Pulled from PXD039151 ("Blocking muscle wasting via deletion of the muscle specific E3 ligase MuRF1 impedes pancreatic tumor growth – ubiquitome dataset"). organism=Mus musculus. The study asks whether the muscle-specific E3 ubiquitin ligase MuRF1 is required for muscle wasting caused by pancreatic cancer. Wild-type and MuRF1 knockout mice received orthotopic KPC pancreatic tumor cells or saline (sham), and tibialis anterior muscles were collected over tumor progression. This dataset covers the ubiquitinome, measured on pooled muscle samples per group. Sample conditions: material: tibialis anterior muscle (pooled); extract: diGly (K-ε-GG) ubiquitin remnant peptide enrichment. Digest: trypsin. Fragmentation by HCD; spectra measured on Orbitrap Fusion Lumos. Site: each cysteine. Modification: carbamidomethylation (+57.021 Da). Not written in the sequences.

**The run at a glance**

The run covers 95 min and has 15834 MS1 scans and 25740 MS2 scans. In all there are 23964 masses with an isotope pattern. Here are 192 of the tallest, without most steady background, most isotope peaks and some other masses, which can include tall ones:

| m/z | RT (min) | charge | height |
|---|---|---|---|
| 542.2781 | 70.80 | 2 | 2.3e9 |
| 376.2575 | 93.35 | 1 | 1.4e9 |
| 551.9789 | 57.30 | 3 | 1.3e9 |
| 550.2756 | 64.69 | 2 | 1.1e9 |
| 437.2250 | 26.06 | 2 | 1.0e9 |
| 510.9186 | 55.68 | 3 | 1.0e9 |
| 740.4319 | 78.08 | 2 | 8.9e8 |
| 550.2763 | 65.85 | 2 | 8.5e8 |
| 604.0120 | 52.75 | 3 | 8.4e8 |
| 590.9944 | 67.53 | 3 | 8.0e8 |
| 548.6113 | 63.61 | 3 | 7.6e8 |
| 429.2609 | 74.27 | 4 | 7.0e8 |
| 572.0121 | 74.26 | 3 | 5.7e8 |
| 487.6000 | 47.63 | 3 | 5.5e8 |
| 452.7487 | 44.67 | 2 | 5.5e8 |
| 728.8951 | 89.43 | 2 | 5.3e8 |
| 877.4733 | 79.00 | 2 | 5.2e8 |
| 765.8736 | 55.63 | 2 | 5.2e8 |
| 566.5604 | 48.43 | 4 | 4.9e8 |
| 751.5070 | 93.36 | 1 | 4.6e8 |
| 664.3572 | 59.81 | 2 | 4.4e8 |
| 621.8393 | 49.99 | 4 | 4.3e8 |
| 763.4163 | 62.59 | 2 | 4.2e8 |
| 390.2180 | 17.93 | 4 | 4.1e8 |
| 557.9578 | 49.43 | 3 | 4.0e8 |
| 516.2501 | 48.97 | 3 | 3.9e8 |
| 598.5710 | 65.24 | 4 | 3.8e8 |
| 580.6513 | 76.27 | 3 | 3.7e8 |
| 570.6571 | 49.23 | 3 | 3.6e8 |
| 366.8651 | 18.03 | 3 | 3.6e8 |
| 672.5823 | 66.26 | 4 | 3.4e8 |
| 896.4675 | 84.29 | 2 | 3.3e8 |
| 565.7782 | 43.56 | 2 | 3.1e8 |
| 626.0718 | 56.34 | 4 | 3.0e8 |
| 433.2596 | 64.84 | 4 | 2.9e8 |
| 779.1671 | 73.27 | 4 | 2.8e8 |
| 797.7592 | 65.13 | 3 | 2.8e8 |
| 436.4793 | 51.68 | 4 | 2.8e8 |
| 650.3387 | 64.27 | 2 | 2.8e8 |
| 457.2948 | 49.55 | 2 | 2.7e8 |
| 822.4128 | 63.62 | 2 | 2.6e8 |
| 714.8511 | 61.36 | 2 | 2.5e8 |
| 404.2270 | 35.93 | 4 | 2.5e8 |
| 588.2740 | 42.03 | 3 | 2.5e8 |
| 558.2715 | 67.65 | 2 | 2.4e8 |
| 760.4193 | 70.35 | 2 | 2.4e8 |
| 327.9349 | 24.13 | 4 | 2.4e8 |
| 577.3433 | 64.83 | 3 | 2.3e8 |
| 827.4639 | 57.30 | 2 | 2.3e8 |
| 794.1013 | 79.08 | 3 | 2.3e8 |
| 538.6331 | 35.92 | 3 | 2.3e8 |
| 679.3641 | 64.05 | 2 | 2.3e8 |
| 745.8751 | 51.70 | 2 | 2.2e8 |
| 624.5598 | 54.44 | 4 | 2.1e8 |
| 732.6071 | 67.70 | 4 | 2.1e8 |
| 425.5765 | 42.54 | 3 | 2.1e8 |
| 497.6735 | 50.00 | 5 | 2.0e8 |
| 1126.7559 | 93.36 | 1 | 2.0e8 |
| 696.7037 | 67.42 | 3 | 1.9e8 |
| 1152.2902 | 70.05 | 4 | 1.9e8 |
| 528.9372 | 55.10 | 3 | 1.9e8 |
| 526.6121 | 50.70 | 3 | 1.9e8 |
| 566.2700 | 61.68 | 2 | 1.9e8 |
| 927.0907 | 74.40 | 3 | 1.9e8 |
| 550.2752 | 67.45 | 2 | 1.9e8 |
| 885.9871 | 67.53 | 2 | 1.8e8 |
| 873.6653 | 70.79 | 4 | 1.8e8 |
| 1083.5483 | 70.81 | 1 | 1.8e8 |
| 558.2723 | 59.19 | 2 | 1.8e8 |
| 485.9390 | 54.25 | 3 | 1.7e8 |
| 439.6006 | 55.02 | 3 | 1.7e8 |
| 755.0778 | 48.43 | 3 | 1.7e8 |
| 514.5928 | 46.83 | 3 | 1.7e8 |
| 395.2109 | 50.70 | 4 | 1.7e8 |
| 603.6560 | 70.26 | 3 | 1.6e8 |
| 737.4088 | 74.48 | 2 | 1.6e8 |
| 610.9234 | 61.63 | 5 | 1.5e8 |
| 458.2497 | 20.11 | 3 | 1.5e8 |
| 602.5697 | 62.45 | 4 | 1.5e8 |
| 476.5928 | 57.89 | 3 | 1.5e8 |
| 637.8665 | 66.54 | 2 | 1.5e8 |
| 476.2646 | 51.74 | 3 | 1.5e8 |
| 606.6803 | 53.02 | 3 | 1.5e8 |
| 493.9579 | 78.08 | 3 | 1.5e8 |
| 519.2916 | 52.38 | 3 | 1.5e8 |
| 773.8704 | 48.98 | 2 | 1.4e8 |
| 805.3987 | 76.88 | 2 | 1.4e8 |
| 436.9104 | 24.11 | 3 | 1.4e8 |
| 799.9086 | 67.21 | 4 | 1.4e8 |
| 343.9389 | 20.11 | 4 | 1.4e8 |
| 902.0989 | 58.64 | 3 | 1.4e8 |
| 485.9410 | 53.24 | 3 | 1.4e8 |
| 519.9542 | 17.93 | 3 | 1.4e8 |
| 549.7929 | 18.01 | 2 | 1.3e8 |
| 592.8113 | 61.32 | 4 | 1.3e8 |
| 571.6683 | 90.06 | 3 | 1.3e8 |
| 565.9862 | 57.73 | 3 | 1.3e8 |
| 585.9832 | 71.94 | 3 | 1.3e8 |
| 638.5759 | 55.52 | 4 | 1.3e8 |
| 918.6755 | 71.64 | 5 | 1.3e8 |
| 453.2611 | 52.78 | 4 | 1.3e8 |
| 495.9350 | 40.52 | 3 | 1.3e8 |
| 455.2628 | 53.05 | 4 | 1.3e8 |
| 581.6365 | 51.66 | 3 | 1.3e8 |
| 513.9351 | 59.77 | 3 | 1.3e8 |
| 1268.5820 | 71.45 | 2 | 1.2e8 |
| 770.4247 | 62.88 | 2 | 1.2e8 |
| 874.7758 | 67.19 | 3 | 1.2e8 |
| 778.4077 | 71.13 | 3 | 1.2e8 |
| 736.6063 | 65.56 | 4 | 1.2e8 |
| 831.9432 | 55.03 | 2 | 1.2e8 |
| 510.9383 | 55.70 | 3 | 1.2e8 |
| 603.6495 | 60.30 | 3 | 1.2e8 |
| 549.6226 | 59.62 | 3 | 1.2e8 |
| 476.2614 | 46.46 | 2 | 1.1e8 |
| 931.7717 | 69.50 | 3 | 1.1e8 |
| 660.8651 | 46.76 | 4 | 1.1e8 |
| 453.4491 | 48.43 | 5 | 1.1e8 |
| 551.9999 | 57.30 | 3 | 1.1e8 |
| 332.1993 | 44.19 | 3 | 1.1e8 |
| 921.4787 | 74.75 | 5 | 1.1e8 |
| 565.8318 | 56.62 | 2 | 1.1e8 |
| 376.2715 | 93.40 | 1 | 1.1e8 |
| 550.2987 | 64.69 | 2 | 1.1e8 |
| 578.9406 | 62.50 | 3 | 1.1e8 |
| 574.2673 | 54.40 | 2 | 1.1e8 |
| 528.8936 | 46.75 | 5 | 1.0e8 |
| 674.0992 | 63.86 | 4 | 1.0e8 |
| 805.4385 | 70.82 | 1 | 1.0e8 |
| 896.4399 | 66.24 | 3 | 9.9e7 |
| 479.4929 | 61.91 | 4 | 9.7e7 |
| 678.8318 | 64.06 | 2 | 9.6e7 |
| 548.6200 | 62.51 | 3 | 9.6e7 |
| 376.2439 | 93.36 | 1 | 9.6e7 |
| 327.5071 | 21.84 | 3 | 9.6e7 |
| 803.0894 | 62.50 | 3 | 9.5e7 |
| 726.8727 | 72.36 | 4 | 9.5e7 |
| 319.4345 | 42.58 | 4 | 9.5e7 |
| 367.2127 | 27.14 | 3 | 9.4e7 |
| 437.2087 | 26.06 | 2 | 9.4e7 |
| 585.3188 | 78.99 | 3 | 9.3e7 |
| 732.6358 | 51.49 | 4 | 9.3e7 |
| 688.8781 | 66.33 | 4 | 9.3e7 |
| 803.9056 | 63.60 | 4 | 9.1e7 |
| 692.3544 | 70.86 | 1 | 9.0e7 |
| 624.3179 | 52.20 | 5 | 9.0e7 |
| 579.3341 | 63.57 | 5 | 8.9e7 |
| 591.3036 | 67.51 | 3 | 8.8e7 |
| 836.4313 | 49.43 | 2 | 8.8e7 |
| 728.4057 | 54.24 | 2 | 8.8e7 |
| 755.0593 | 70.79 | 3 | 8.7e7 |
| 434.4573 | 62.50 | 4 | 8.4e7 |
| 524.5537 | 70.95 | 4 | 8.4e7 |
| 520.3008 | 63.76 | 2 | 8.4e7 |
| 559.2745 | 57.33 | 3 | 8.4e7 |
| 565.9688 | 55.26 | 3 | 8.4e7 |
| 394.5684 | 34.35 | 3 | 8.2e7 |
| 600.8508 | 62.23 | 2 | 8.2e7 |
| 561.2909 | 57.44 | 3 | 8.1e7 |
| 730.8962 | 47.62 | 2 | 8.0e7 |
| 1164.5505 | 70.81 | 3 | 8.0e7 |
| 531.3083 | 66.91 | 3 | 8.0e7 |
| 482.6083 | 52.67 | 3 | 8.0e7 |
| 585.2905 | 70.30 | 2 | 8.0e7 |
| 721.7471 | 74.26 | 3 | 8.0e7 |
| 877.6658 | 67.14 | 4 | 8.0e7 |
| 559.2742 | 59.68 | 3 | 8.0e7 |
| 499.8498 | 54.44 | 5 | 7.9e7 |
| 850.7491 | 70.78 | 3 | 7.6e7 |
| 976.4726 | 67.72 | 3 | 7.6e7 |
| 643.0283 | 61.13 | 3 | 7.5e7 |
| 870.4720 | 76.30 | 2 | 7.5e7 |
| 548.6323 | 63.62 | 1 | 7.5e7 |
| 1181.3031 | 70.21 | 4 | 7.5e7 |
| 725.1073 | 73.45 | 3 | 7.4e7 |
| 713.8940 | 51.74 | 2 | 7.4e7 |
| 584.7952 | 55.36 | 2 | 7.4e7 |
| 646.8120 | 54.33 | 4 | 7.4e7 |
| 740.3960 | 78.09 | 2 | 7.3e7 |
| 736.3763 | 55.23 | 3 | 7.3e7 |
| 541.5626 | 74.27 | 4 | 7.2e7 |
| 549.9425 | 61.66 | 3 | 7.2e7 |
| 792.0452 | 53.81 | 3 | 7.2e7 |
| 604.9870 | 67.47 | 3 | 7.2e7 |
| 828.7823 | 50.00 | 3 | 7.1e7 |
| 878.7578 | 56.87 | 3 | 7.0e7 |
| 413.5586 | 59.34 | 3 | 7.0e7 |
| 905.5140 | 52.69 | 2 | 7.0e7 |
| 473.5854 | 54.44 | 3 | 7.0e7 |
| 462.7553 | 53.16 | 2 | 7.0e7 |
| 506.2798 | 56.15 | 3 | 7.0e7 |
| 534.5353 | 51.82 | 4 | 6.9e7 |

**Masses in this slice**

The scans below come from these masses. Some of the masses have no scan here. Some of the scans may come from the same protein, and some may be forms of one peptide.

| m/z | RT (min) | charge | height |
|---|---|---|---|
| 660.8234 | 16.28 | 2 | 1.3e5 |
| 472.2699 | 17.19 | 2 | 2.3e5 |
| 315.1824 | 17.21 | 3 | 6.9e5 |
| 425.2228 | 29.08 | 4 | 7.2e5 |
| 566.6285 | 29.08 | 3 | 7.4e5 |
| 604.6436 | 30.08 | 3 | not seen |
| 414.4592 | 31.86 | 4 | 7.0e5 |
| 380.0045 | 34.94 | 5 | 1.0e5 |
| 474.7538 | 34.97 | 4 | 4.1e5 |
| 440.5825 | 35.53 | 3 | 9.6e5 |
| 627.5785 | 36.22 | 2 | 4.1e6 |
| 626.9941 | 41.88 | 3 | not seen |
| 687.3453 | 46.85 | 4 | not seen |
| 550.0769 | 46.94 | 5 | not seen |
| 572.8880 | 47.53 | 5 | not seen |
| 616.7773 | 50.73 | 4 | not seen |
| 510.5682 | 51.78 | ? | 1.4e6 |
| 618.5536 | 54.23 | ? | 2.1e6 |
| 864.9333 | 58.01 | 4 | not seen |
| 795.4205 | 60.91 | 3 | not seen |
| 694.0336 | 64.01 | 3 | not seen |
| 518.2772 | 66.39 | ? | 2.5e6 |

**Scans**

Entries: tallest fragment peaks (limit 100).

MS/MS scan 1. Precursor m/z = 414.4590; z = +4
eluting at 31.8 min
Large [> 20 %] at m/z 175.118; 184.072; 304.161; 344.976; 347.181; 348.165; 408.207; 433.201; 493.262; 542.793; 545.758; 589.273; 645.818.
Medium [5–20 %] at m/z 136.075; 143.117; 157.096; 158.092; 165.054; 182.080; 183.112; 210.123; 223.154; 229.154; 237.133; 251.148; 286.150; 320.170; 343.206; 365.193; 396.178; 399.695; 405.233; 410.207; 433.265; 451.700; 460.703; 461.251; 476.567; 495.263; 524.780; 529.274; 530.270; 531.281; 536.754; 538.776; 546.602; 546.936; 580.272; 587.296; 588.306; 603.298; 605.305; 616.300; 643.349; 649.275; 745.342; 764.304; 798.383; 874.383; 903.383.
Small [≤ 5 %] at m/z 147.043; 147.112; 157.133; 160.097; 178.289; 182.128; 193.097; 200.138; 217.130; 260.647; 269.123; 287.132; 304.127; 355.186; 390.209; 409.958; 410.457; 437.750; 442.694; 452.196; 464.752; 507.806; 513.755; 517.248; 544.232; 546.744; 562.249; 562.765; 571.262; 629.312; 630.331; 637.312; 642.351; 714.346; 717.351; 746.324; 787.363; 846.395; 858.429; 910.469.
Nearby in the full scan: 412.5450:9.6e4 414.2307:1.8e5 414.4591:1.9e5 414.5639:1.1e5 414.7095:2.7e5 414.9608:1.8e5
Candidate: QVHISGIRDSEEER - 99%
Source protein: Myomesin-1 (Myom1, Q62234)
Ions assigned: 158.092: y1-NH3, 175.118: y1, 200.138: a2, 210.123: b2-H2O, 223.154: int. HI-CO, 237.133: int. VH, 251.148: int. HI, 286.150: y2-H2O, 287.132: y2-NH3, 304.161: y2, 347.181: b3-H2O, 348.165: b3-NH3, 365.193: b3, 408.207: b11+++, 409.958: parent-H2O++++, 410.207: parent-NH3++++, 410.457: parent-NH3++++ M+1, 433.201: y3, 437.750: b8-NH3++, 451.700: y7-H2O++, 452.196: y7-NH3++, 460.703: y7++, 461.251: b4-NH3, 476.567: y12+++, 495.263: b9-NH3++, 517.248: y8++, 536.754: y9-H2O++, 538.776: b10-NH3++, 544.232: y4-H2O, 545.758: y9++, 562.249: y4, 580.272: y10-H2O++, 589.273: y10++, 603.298: b11-NH3++, 605.305: b6-NH3, 637.312: y11-NH3++, 645.818: y11++, 649.275: y5, 714.346: y12++, 764.304: y6, 903.383: y7-NH3

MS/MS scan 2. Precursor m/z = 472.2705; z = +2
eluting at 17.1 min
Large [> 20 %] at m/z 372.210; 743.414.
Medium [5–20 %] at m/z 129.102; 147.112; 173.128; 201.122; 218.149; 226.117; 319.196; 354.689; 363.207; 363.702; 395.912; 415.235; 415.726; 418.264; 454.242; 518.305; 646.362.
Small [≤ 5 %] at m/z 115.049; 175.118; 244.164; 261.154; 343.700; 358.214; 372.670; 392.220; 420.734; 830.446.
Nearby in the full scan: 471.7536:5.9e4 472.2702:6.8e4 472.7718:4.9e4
Candidate: LSPQTK(gg)R - 98%
Source protein: Myomesin-1 (Myom1, Q62234)
Ions assigned: 173.128: a2, 175.118: y1, 201.122: b2, 226.117: int. PQ, 363.207: y5-H2O++, 372.210: y5++, 415.726: y6++, 518.305: y3, 646.362: y4, 743.414: y5, 830.446: y6

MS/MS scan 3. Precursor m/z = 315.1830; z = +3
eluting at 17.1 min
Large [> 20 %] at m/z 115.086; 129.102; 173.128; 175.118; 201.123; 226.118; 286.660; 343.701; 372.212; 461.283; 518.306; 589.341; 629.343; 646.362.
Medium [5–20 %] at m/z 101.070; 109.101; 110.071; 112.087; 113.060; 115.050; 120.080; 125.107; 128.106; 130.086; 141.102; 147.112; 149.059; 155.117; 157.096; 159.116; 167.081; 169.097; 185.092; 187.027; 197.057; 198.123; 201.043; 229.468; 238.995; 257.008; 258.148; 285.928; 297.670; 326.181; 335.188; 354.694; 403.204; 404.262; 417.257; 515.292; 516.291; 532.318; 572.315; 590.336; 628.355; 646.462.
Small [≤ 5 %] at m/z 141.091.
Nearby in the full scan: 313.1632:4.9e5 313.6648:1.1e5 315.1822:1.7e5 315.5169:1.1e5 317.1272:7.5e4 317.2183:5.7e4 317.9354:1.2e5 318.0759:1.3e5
The same neutral mass as scan 2, in a different charge state and at about the same time. Shared peaks include that scan's b2, y1, y3, y4 and y5++.
Candidate: LSPQTK(gg)R - 98%
Source protein: Myomesin-1 (Myom1, Q62234)
Ions assigned: 101.070: imm Q, 112.087: imm R-NH3, 173.128: a2, 175.118: y1, 201.123: b2, 372.212: y5++, 417.257: y2, 518.306: y3, 628.355: y4-H2O, 629.343: y4-NH3, 646.362: y4

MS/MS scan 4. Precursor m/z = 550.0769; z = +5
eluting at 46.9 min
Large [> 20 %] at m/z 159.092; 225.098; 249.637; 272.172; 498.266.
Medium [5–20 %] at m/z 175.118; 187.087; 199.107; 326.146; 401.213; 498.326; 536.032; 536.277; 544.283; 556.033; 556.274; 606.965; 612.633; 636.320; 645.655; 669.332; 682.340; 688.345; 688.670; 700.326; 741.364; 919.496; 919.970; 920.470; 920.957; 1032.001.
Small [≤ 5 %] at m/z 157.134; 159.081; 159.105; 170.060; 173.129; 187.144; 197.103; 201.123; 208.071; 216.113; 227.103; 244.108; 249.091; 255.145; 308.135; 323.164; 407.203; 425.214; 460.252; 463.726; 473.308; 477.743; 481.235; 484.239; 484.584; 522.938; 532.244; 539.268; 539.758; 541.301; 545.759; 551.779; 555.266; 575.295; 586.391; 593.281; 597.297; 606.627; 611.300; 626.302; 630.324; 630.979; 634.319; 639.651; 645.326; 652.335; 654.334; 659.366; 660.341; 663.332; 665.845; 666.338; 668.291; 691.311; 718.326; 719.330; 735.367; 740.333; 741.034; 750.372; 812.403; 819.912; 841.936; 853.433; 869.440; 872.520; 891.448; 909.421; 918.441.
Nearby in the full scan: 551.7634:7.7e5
Candidate: SHTVWEKENVKLHCSVAGWPEPR - 99%
Source protein: Myomesin-1 (Myom1, Q62234)
Ions assigned: 159.092: imm W, 173.129: int. TV-CO, 175.118: y1, 197.103: a2, 199.107: int. PE-CO, 201.123: int. TV, 216.113: int. GW-CO, 225.098: b2, 227.103: int. PE, 244.108: int. GW, 249.637: y4++, 255.145: y2-NH3, 272.172: y2, 308.135: b3-H2O, 326.146: b3, 401.213: y3, 407.203: b4-H2O, 425.214: b4, 481.235: y4-NH3, 498.266: y4, 593.281: b5-H2O, 611.300: b5, 612.633: b15+++, 645.655: b16+++, 666.338: y5-H2O, 669.332: b17+++, 688.345: b18+++, 740.333: b6, 741.364: y6, 750.372: b19+++, 812.403: y7, 918.441: b15++, 1032.001: b18++

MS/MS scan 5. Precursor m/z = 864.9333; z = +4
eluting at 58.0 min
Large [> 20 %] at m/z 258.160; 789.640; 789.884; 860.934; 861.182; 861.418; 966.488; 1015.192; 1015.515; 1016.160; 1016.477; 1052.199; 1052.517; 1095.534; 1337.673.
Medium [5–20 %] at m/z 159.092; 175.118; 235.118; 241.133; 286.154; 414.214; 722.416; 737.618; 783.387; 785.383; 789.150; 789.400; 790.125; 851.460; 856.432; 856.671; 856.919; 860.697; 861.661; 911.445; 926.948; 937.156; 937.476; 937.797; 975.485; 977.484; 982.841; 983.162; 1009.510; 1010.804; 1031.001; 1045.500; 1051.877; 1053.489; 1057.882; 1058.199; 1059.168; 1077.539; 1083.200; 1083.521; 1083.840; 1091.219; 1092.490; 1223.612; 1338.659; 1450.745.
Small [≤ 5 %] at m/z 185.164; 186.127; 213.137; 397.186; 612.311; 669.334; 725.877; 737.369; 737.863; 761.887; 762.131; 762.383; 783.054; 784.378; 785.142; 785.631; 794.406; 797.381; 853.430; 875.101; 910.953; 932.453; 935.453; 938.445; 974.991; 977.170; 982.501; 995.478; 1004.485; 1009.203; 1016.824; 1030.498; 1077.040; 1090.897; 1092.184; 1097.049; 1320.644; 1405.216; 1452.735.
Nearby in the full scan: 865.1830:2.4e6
Candidate: WVQPHWSGDRATLTFSHLNKEDEGLYTIR - 99%
Source protein: Myomesin-1 (Myom1, Q62234)
Ions assigned: 159.092: imm W, 175.118: y1, 186.127: y3-H2O++, 258.160: a2, 286.154: b2, 397.186: b3-NH3, 414.214: b3, 612.311: y10++, 669.334: y11++, 722.416: y6, 725.877: y12++, 794.406: y13++, 851.460: y7, 875.101: y23+++, 911.445: y15++, 926.948: b16-NH3++, 935.453: b16++, 966.488: y8, 982.841: y25+++, 995.478: b17-NH3++, 1009.510: y17-H2O++, 1015.192: y26+++, 1077.539: y9-H2O, 1090.897: y28+++, 1095.534: y9, 1223.612: y10, 1320.644: b11, 1337.673: y11, 1405.216: y24++, 1450.745: y12

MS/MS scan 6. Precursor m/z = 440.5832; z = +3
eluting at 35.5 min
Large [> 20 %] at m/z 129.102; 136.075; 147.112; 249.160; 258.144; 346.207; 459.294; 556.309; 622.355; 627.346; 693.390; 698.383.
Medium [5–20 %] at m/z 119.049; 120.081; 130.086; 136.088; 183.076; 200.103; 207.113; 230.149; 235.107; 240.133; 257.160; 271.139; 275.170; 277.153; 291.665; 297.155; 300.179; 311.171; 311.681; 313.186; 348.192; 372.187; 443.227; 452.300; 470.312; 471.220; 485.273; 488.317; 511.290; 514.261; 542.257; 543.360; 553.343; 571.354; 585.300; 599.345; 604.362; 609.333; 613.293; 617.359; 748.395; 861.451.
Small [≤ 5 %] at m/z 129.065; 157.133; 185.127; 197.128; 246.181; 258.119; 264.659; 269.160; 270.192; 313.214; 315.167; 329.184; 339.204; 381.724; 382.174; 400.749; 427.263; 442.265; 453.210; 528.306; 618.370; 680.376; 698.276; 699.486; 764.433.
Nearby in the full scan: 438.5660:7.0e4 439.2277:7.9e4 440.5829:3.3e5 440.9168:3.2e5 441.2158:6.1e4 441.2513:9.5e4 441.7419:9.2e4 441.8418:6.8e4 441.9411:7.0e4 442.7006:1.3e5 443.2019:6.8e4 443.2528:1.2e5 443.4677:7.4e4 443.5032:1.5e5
Candidate: IK(gg)EAAAYIAQK - 99%
Source protein: Myomesin-1 (Myom1, Q62234)
Ions assigned: 129.102: y1-H2O, 130.086: y1-NH3, 136.075: imm Y, 147.112: y1, 157.133: int. IA-CO, 185.127: int. IA, 200.103: int. AQ, 207.113: int. AY-CO, 230.149: y4++, 235.107: int. AY, 249.160: int. YI-CO, 257.160: y2-H2O, 258.144: y2-NH3, 275.170: y2, 277.153: int. YI, 311.681: y5++, 313.186: int. IAQ, 329.184: y3-NH3, 339.204: b2-NH3, 346.207: y3, 348.192: int. AYI, 372.187: int. K(gg)E, 442.265: y4-NH3, 443.227: int. K(gg)EA, 459.294: y4, 485.273: b3, 514.261: int. K(gg)EAA, 556.309: b4, 609.333: b5-H2O, 622.355: y5, 627.346: b5, 680.376: b6-H2O, 693.390: y6, 698.383: b6, 764.433: y7, 861.451: b7

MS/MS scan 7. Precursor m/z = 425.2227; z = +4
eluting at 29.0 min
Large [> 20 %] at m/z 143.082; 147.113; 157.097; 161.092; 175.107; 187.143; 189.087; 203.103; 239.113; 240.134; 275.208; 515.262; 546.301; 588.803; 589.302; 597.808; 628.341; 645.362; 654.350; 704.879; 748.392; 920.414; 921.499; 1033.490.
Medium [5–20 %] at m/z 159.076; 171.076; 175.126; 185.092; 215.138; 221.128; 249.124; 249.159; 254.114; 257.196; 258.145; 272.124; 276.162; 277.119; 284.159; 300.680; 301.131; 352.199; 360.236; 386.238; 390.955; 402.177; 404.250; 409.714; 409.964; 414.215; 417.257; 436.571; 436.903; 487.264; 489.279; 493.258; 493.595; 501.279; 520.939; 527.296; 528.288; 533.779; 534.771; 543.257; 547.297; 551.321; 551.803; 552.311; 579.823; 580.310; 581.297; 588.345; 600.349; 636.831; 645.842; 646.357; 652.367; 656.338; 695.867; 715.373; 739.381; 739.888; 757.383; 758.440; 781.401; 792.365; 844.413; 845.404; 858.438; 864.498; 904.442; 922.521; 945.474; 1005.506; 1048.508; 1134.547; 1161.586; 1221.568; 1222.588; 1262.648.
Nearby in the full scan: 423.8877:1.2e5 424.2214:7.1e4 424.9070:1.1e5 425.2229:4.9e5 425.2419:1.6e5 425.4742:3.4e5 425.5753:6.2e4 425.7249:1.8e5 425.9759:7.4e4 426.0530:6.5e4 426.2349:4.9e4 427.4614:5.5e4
Candidate: TTSTLQREETFEKK - 99%
Source protein: Myomesin-1 (Myom1, Q62234)
Ions assigned: 147.113: y1, 175.107: a2, 185.092: b2-H2O, 203.103: b2, 257.196: y2-H2O, 272.124: b3-H2O, 275.208: y2, 276.162: y4++, 386.238: y3-H2O, 404.250: y3, 436.571: y10+++, 436.903: y10+++ M+1, 527.296: int. LQRE, 533.779: y8++, 551.321: y4, 588.803: y9-H2O++, 589.302: y9-NH3++, 597.808: y9++, 645.842: y10-NH3++, 652.367: y5, 654.350: y10++, 695.867: y11-H2O++, 704.879: y11++, 739.381: y12-H2O++, 739.888: y12-H2O++ M+1, 748.392: y12++, 781.401: y6

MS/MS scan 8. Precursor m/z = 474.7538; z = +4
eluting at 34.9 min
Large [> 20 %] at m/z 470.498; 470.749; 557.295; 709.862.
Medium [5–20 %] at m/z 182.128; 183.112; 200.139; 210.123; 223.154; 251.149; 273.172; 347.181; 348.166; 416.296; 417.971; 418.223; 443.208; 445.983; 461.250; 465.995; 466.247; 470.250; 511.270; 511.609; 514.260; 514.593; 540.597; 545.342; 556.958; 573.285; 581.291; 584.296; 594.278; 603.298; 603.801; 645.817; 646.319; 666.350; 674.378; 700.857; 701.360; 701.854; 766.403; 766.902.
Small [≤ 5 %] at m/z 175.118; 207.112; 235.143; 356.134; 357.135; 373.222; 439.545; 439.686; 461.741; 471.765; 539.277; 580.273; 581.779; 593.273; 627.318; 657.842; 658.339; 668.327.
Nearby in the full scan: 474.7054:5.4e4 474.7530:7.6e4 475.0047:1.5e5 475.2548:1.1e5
Against scan 1, this peptide measures about 241.18 Da heavier. Shifted by that mass, divided by the ion's charge: scan 1's y1 to 416.296 (y3 here), y2 to 545.342 (y4 here), y3 to 674.378 (y5 here), y7++ to 581.291 (y9++ here), y9++ to 666.350 (y11++ here).
Candidate: QVHISGIRDSEEERIK - 99%
Source protein: Myomesin-1 (Myom1, Q62234)
Ions assigned: 200.139: a2, 210.123: b2-H2O, 223.154: int. HI-CO, 251.149: int. HI, 273.172: y4++, 347.181: b3-H2O, 348.166: b3-NH3, 416.296: y3, 417.971: y14++++, 418.223: y14++++ M+1, 461.250: b4-NH3, 470.250: parent-H2O++++, 470.498: parent-NH3++++, 470.749: parent-NH3++++ M+1, 511.270: y13+++, 545.342: y4, 556.958: y14+++, 557.295: y14+++ M+1, 581.291: y9++, 603.298: b11-NH3++, 603.801: b11-NH3++ M+1, 657.842: y11-NH3++, 658.339: y11-NH3++ M+1, 666.350: y11++, 674.378: y5, 700.857: y12-H2O++, 701.360: y12-H2O++ M+1, 709.862: y12++, 766.403: y13++, 766.902: y13++ M+1

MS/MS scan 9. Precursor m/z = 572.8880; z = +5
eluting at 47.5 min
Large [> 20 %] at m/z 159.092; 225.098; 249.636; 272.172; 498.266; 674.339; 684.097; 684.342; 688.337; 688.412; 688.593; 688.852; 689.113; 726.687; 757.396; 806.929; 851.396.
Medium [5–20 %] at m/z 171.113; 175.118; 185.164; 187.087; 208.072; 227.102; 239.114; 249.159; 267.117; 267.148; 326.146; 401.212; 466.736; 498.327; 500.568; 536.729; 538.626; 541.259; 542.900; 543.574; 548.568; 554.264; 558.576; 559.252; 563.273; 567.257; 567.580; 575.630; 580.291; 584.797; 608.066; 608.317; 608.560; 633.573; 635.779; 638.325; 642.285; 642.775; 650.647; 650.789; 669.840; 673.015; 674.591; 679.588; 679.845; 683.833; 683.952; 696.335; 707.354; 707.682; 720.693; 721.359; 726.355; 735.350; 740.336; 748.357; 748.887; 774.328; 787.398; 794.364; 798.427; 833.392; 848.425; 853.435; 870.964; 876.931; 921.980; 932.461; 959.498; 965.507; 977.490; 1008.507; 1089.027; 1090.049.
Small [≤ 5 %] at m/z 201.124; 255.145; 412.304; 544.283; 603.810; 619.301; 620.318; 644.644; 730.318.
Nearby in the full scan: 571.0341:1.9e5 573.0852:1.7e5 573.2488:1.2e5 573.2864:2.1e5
Candidate: SHTVWEK(gg)ENVKLHCSVAGWPEPR - 50%; alternatively SHTVWEKENVK(gg)LHCSVAGWPEPR - 40%
Source protein: Myomesin-1 (Myom1, Q62234)
Ions assigned, assuming the first: 159.092: imm W, 175.118: y1, 225.098: b2, 249.636: y4++, 255.145: y2-NH3, 272.172: y2, 326.146: b3, 401.212: y3, 498.266: y4, 650.647: b15+++, 684.342: y5, 696.335: y12-NH3++, 707.354: b17+++, 707.682: b17+++ M+1, 726.355: b18+++, 726.687: b18+++ M+1, 740.336: b6, 1089.027: b18++

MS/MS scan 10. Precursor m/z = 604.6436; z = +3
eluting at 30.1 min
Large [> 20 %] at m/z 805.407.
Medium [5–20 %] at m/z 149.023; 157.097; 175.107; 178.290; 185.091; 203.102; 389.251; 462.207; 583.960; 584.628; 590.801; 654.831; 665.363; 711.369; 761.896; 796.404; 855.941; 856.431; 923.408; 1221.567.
Compared with scan 7, the neutral mass is about 114.05 Da heavier. Recurring here: that scan's b2. Moved by the same mass, divided by the ion's charge: scan 7's y2 to 389.251, y4 to 665.363, y8++ to 590.801, y9++ to 654.831, y10++ to 711.369.
Candidate: TTSTLQREETFEK(gg)K - 85%; alternatively TTSTLQREETFEKK(gg) - 15%
Source protein: Myomesin-1 (Myom1, Q62234)
Ions assigned, assuming the first: 175.107: a2, 185.091: b2-H2O, 203.102: b2, 389.251: y2, 590.801: y8++, 654.831: y9++, 665.363: y4, 711.369: y10++, 761.896: y11++, 796.404: y12-H2O++, 805.407: y12++, 855.941: y13++

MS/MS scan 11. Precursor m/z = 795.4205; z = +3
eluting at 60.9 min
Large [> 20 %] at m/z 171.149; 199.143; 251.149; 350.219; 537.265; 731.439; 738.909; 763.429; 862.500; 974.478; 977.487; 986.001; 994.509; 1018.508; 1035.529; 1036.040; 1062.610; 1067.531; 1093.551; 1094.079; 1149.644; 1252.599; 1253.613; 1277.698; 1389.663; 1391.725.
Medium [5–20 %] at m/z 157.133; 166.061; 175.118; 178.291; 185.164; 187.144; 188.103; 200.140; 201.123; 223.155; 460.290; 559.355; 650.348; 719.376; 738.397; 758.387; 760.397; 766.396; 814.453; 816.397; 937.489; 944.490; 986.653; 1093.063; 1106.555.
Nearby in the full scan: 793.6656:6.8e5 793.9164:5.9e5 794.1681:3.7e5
Candidate: VVITPEIK(gg)HFQPEVQWYR at M+1 - 80%; alternatively other - 20%
Source protein: Myomesin-1 (Myom1, Q62234), if the peptide is right
Ions assigned: 171.149: a2, 175.118: y1, 199.143: b2, 816.397: y11++, 937.489: y13++, 977.487: y7, 986.001: y14++, 1093.063: y16++, 1252.599: y9, 1253.613: y9 M+1, 1389.663: y10

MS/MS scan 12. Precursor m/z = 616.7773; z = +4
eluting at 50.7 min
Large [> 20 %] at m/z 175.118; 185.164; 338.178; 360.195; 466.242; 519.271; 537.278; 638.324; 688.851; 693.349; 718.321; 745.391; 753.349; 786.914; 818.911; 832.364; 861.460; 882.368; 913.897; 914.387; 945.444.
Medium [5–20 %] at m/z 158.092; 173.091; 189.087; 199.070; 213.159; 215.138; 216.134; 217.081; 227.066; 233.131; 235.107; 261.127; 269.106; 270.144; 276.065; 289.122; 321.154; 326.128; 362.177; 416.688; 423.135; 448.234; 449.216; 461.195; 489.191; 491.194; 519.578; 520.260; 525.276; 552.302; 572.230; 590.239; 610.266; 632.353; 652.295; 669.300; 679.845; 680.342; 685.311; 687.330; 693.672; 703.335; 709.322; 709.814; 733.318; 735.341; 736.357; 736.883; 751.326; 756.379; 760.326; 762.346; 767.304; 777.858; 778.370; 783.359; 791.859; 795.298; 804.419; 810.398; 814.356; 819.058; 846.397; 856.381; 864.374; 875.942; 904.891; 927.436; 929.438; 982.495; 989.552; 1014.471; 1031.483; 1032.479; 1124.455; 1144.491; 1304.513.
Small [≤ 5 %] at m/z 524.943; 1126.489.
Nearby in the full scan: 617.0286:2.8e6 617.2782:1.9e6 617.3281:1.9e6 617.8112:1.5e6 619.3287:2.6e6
Candidate: YGMHTLEISKCDFEDTAQYR - 99%
Source protein: Myomesin-1 (Myom1, Q62234)
Ions assigned: 158.092: y1-NH3, 173.091: int. TA, 175.118: y1, 189.087: int. DT-CO, 199.070: int. DT-H2O, 215.138: int. TL, 216.134: int. SK, 217.081: int. DT, 269.106: int. MH, 276.065: int. CD, 321.154: y2-NH3, 326.128: int. GMH, 338.178: y2, 416.688: b7++, 423.135: int. CDF, 449.216: y3-NH3, 461.195: a4, 466.242: y3, 489.191: b4, 491.194: int. SKCD, 519.271: y4-H2O, 520.260: y4-NH3, 537.278: y4, 572.230: b5-H2O, 590.239: b5, 638.324: y5, 652.295: b11-NH3++, 685.311: b6-H2O, 703.335: b6, 709.322: b12-H2O++, 709.814: b12-NH3++, 718.321: b12++, 735.341: y6-H2O, 751.326: y12-H2O++, 753.349: y6, 760.326: y12++, 791.859: b13++, 814.356: b7-H2O, 832.364: b7, 856.381: b14++, 864.374: y7-H2O, 904.891: b15-H2O++, 913.897: b15++, 927.436: b8-H2O, 929.438: y15-NH3++, 945.444: b8, 1014.471: b9-H2O, 1032.479: b9, 1126.489: y9-H2O, 1144.491: y9, 1304.513: y10

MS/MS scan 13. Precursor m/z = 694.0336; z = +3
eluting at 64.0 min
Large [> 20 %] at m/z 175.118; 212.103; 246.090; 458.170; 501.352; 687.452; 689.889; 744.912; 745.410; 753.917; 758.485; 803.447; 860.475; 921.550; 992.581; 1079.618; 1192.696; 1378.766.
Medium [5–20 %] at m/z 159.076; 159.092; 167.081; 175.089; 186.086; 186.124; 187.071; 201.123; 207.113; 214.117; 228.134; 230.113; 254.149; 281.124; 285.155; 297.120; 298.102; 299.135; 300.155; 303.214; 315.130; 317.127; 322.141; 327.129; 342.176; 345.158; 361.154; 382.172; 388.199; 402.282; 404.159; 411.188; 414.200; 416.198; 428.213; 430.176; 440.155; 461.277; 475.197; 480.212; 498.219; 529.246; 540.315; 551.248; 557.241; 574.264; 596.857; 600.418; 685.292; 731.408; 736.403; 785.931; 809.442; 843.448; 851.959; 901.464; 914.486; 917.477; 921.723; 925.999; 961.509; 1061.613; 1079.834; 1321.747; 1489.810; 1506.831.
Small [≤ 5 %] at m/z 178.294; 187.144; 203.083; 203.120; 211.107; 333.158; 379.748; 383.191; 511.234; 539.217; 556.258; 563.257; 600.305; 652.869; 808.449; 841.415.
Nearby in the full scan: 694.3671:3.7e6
Candidate: ASAMNVQGELSAYASVVVKR - 99%
Source protein: Myomesin-1 (Myom1, Q62234)
Ions assigned: 159.076: b2, 175.089: int. AM-CO, 175.118: y1, 186.086: int. QG, 186.124: int. NV-CO, 187.071: int. GE, 201.123: int. LS, 203.083: int. AM, 212.103: b3-H2O, 214.117: int. NV, 228.134: int. VQ, 230.113: b3, 246.090: int. MN, 285.155: int. VQG, 297.120: int. QGE-H2O, 300.155: int. GEL, 303.214: y2, 315.130: int. QGE, 317.127: int. AMN, 322.141: int. SAY, 333.158: a4, 342.176: int. NVQ, 345.158: int. MNV, 361.154: b4, 379.748: y7++, 402.282: y3, 404.159: int. SAMN, 414.200: int. VQGE, 416.198: int. AMNV, 428.213: int. QGEL, 458.170: b5-NH3, 461.277: y8++, 475.197: b5, 501.352: y4, 540.315: y10++, 556.258: b6-H2O, 557.241: b6-NH3, 574.264: b6, 596.857: y11++, 600.418: y5, 652.869: y12-NH3++, 685.292: b7-NH3, 687.452: y6, 689.889: y13++, 744.912: y14-H2O++, 745.410: y14-NH3++, 753.917: y14++, 758.485: y7, 803.447: y15++, 851.959: y16-NH3++, 860.475: y16++, 917.477: y17-NH3++, 921.550: y8, 925.999: y17++, 961.509: y18++, 992.581: y9, 1061.613: y10-H2O, 1079.618: y10, 1192.696: y11, 1321.747: y12, 1378.766: y13, 1489.810: y14-NH3, 1506.831: y14

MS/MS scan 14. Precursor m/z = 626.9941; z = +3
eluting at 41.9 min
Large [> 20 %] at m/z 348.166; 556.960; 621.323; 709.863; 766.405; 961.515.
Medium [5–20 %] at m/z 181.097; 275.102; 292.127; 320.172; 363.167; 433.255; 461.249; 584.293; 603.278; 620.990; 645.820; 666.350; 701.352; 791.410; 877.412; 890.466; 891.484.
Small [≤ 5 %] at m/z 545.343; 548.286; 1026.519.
Compared with scan 8, this peptide measures about 17.03 Da lighter. Recurring here: scan 8's y4, y11++, y12++, y13++ and y14+++.
Candidate: (pyro)-QVHISGIRDSEEERIK - 90%
Source protein: Myomesin-1 (Myom1, Q62234)
Ions assigned: 320.172: a3, 348.166: b3, 433.255: a4, 461.249: b4, 545.343: y4, 548.286: b5, 556.960: y14+++, 620.990: parent-H2O+++, 621.323: parent-NH3+++, 666.350: y11++, 701.352: b7-NH3, 709.863: y12++, 766.405: y13++, 890.466: y7

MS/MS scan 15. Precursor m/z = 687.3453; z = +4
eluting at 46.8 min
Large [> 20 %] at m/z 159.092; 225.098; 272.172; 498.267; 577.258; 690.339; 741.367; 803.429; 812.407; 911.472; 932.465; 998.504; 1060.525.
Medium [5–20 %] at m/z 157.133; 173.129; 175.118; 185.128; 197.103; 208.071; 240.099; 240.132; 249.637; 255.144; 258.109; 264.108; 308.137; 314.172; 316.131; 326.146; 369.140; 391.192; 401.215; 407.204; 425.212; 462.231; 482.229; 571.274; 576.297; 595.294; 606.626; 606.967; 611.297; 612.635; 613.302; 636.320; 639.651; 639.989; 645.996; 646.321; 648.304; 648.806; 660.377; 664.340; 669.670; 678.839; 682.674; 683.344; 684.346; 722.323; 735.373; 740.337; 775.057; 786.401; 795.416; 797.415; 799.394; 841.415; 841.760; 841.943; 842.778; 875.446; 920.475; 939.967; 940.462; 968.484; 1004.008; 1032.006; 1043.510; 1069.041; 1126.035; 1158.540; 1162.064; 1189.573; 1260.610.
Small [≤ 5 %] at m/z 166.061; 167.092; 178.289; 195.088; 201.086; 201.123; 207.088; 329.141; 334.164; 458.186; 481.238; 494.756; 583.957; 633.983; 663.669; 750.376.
The same neutral mass as scan 4, in a different charge state and at about the same time. The peaks in common include scan 4's b19+++, y1, y2, y3, y4, y4++, y6 and y7.
Candidate: SHTVWEKENVKLHCSVAGWPEPR - 99%
Source protein: Myomesin-1 (Myom1, Q62234)
Ions assigned: 159.092: imm W, 173.129: int. TV-CO, 175.118: y1, 197.103: a2, 201.123: int. TV, 207.088: b2-H2O, 225.098: b2, 249.637: y4++, 255.144: y2-NH3, 272.172: y2, 308.137: b3-H2O, 316.131: int. WE, 326.146: b3, 334.164: y5-NH3++, 401.215: y3, 407.204: b4-H2O, 425.212: b4, 481.238: y4-NH3, 498.267: y4, 583.957: y15+++, 611.297: b5, 612.635: b15+++, 648.304: y11++, 648.806: y11++ M+1, 669.670: y17+++, 684.346: y5, 722.323: b6-H2O, 740.337: b6, 741.367: y6, 750.376: b19+++, 786.401: b13-NH3++, 812.407: y7, 841.415: y21+++, 875.446: y15++, 911.472: y8, 939.967: y16++, 940.462: y16++ M+1, 998.504: y9, 1004.008: y17++, 1032.006: b18++, 1158.540: y10

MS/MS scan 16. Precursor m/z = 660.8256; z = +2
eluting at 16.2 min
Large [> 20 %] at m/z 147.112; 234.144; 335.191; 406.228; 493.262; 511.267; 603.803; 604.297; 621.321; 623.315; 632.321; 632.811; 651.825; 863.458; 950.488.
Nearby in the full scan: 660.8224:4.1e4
Candidate: (pyro)-QSTASK(gg)QSATSK - 99%
Source protein: Myomesin-1 (Myom1, Q62234)
Ions assigned: 147.112: y1, 234.144: y2, 335.191: y3, 406.228: y4, 493.262: y5, 511.267: y9++, 604.297: y6-NH3, 621.321: y6, 651.825: parent-H2O++, 863.458: y7, 950.488: y8

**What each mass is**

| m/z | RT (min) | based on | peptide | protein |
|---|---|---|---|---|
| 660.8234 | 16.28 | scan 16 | (pyro)-QSTASK(gg)QSATSK | Myom1 |
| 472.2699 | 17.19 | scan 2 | LSPQTK(gg)R | Myom1 |
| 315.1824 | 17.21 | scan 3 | LSPQTK(gg)R | Myom1 |
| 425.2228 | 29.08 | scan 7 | TTSTLQREETFEKK | Myom1 |
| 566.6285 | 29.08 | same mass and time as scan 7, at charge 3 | TTSTLQREETFEKK | Myom1 |
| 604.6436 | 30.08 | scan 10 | TTSTLQREETFEK(gg)K (site uncertain) | Myom1 |
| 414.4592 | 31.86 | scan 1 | QVHISGIRDSEEER | Myom1 |
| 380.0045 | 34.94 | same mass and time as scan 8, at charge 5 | QVHISGIRDSEEERIK | Myom1 |
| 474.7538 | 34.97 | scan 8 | QVHISGIRDSEEERIK | Myom1 |
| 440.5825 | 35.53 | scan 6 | IK(gg)EAAAYIAQK | Myom1 |
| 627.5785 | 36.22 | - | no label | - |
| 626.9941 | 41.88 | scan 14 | (pyro)-QVHISGIRDSEEERIK | Myom1 |
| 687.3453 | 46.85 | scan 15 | SHTVWEKENVKLHCSVAGWPEPR | Myom1 |
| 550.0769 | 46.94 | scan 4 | SHTVWEKENVKLHCSVAGWPEPR | Myom1 |
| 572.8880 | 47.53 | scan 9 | SHTVWEK(gg)ENVKLHCSVAGWPEPR (site uncertain) | Myom1 |
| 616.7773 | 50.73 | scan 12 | YGMHTLEISKCDFEDTAQYR | Myom1 |
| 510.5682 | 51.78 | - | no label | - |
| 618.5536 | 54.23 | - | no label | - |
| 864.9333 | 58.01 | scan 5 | WVQPHWSGDRATLTFSHLNKEDEGLYTIR | Myom1 |
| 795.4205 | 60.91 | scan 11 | VVITPEIK(gg)HFQPEVQWYR at M+1 (uncertain) | Myom1, if the peptide is right |
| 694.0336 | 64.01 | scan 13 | ASAMNVQGELSAYASVVVKR | Myom1 |
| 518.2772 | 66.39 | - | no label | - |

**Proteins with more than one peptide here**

- Scans 1, 2, 3, 4, 5, 6, 7, 8, 9, 10, 12, 13, 14, 15 and 16: 10 peptides of Myomesin-1 (Myom1, Q62234). These scans cover residues 123-129, 156-180, 194-205, 207-220, 266-288, 313-352 and 435-463 of its 1667 residues. Scan 11 may belong here too.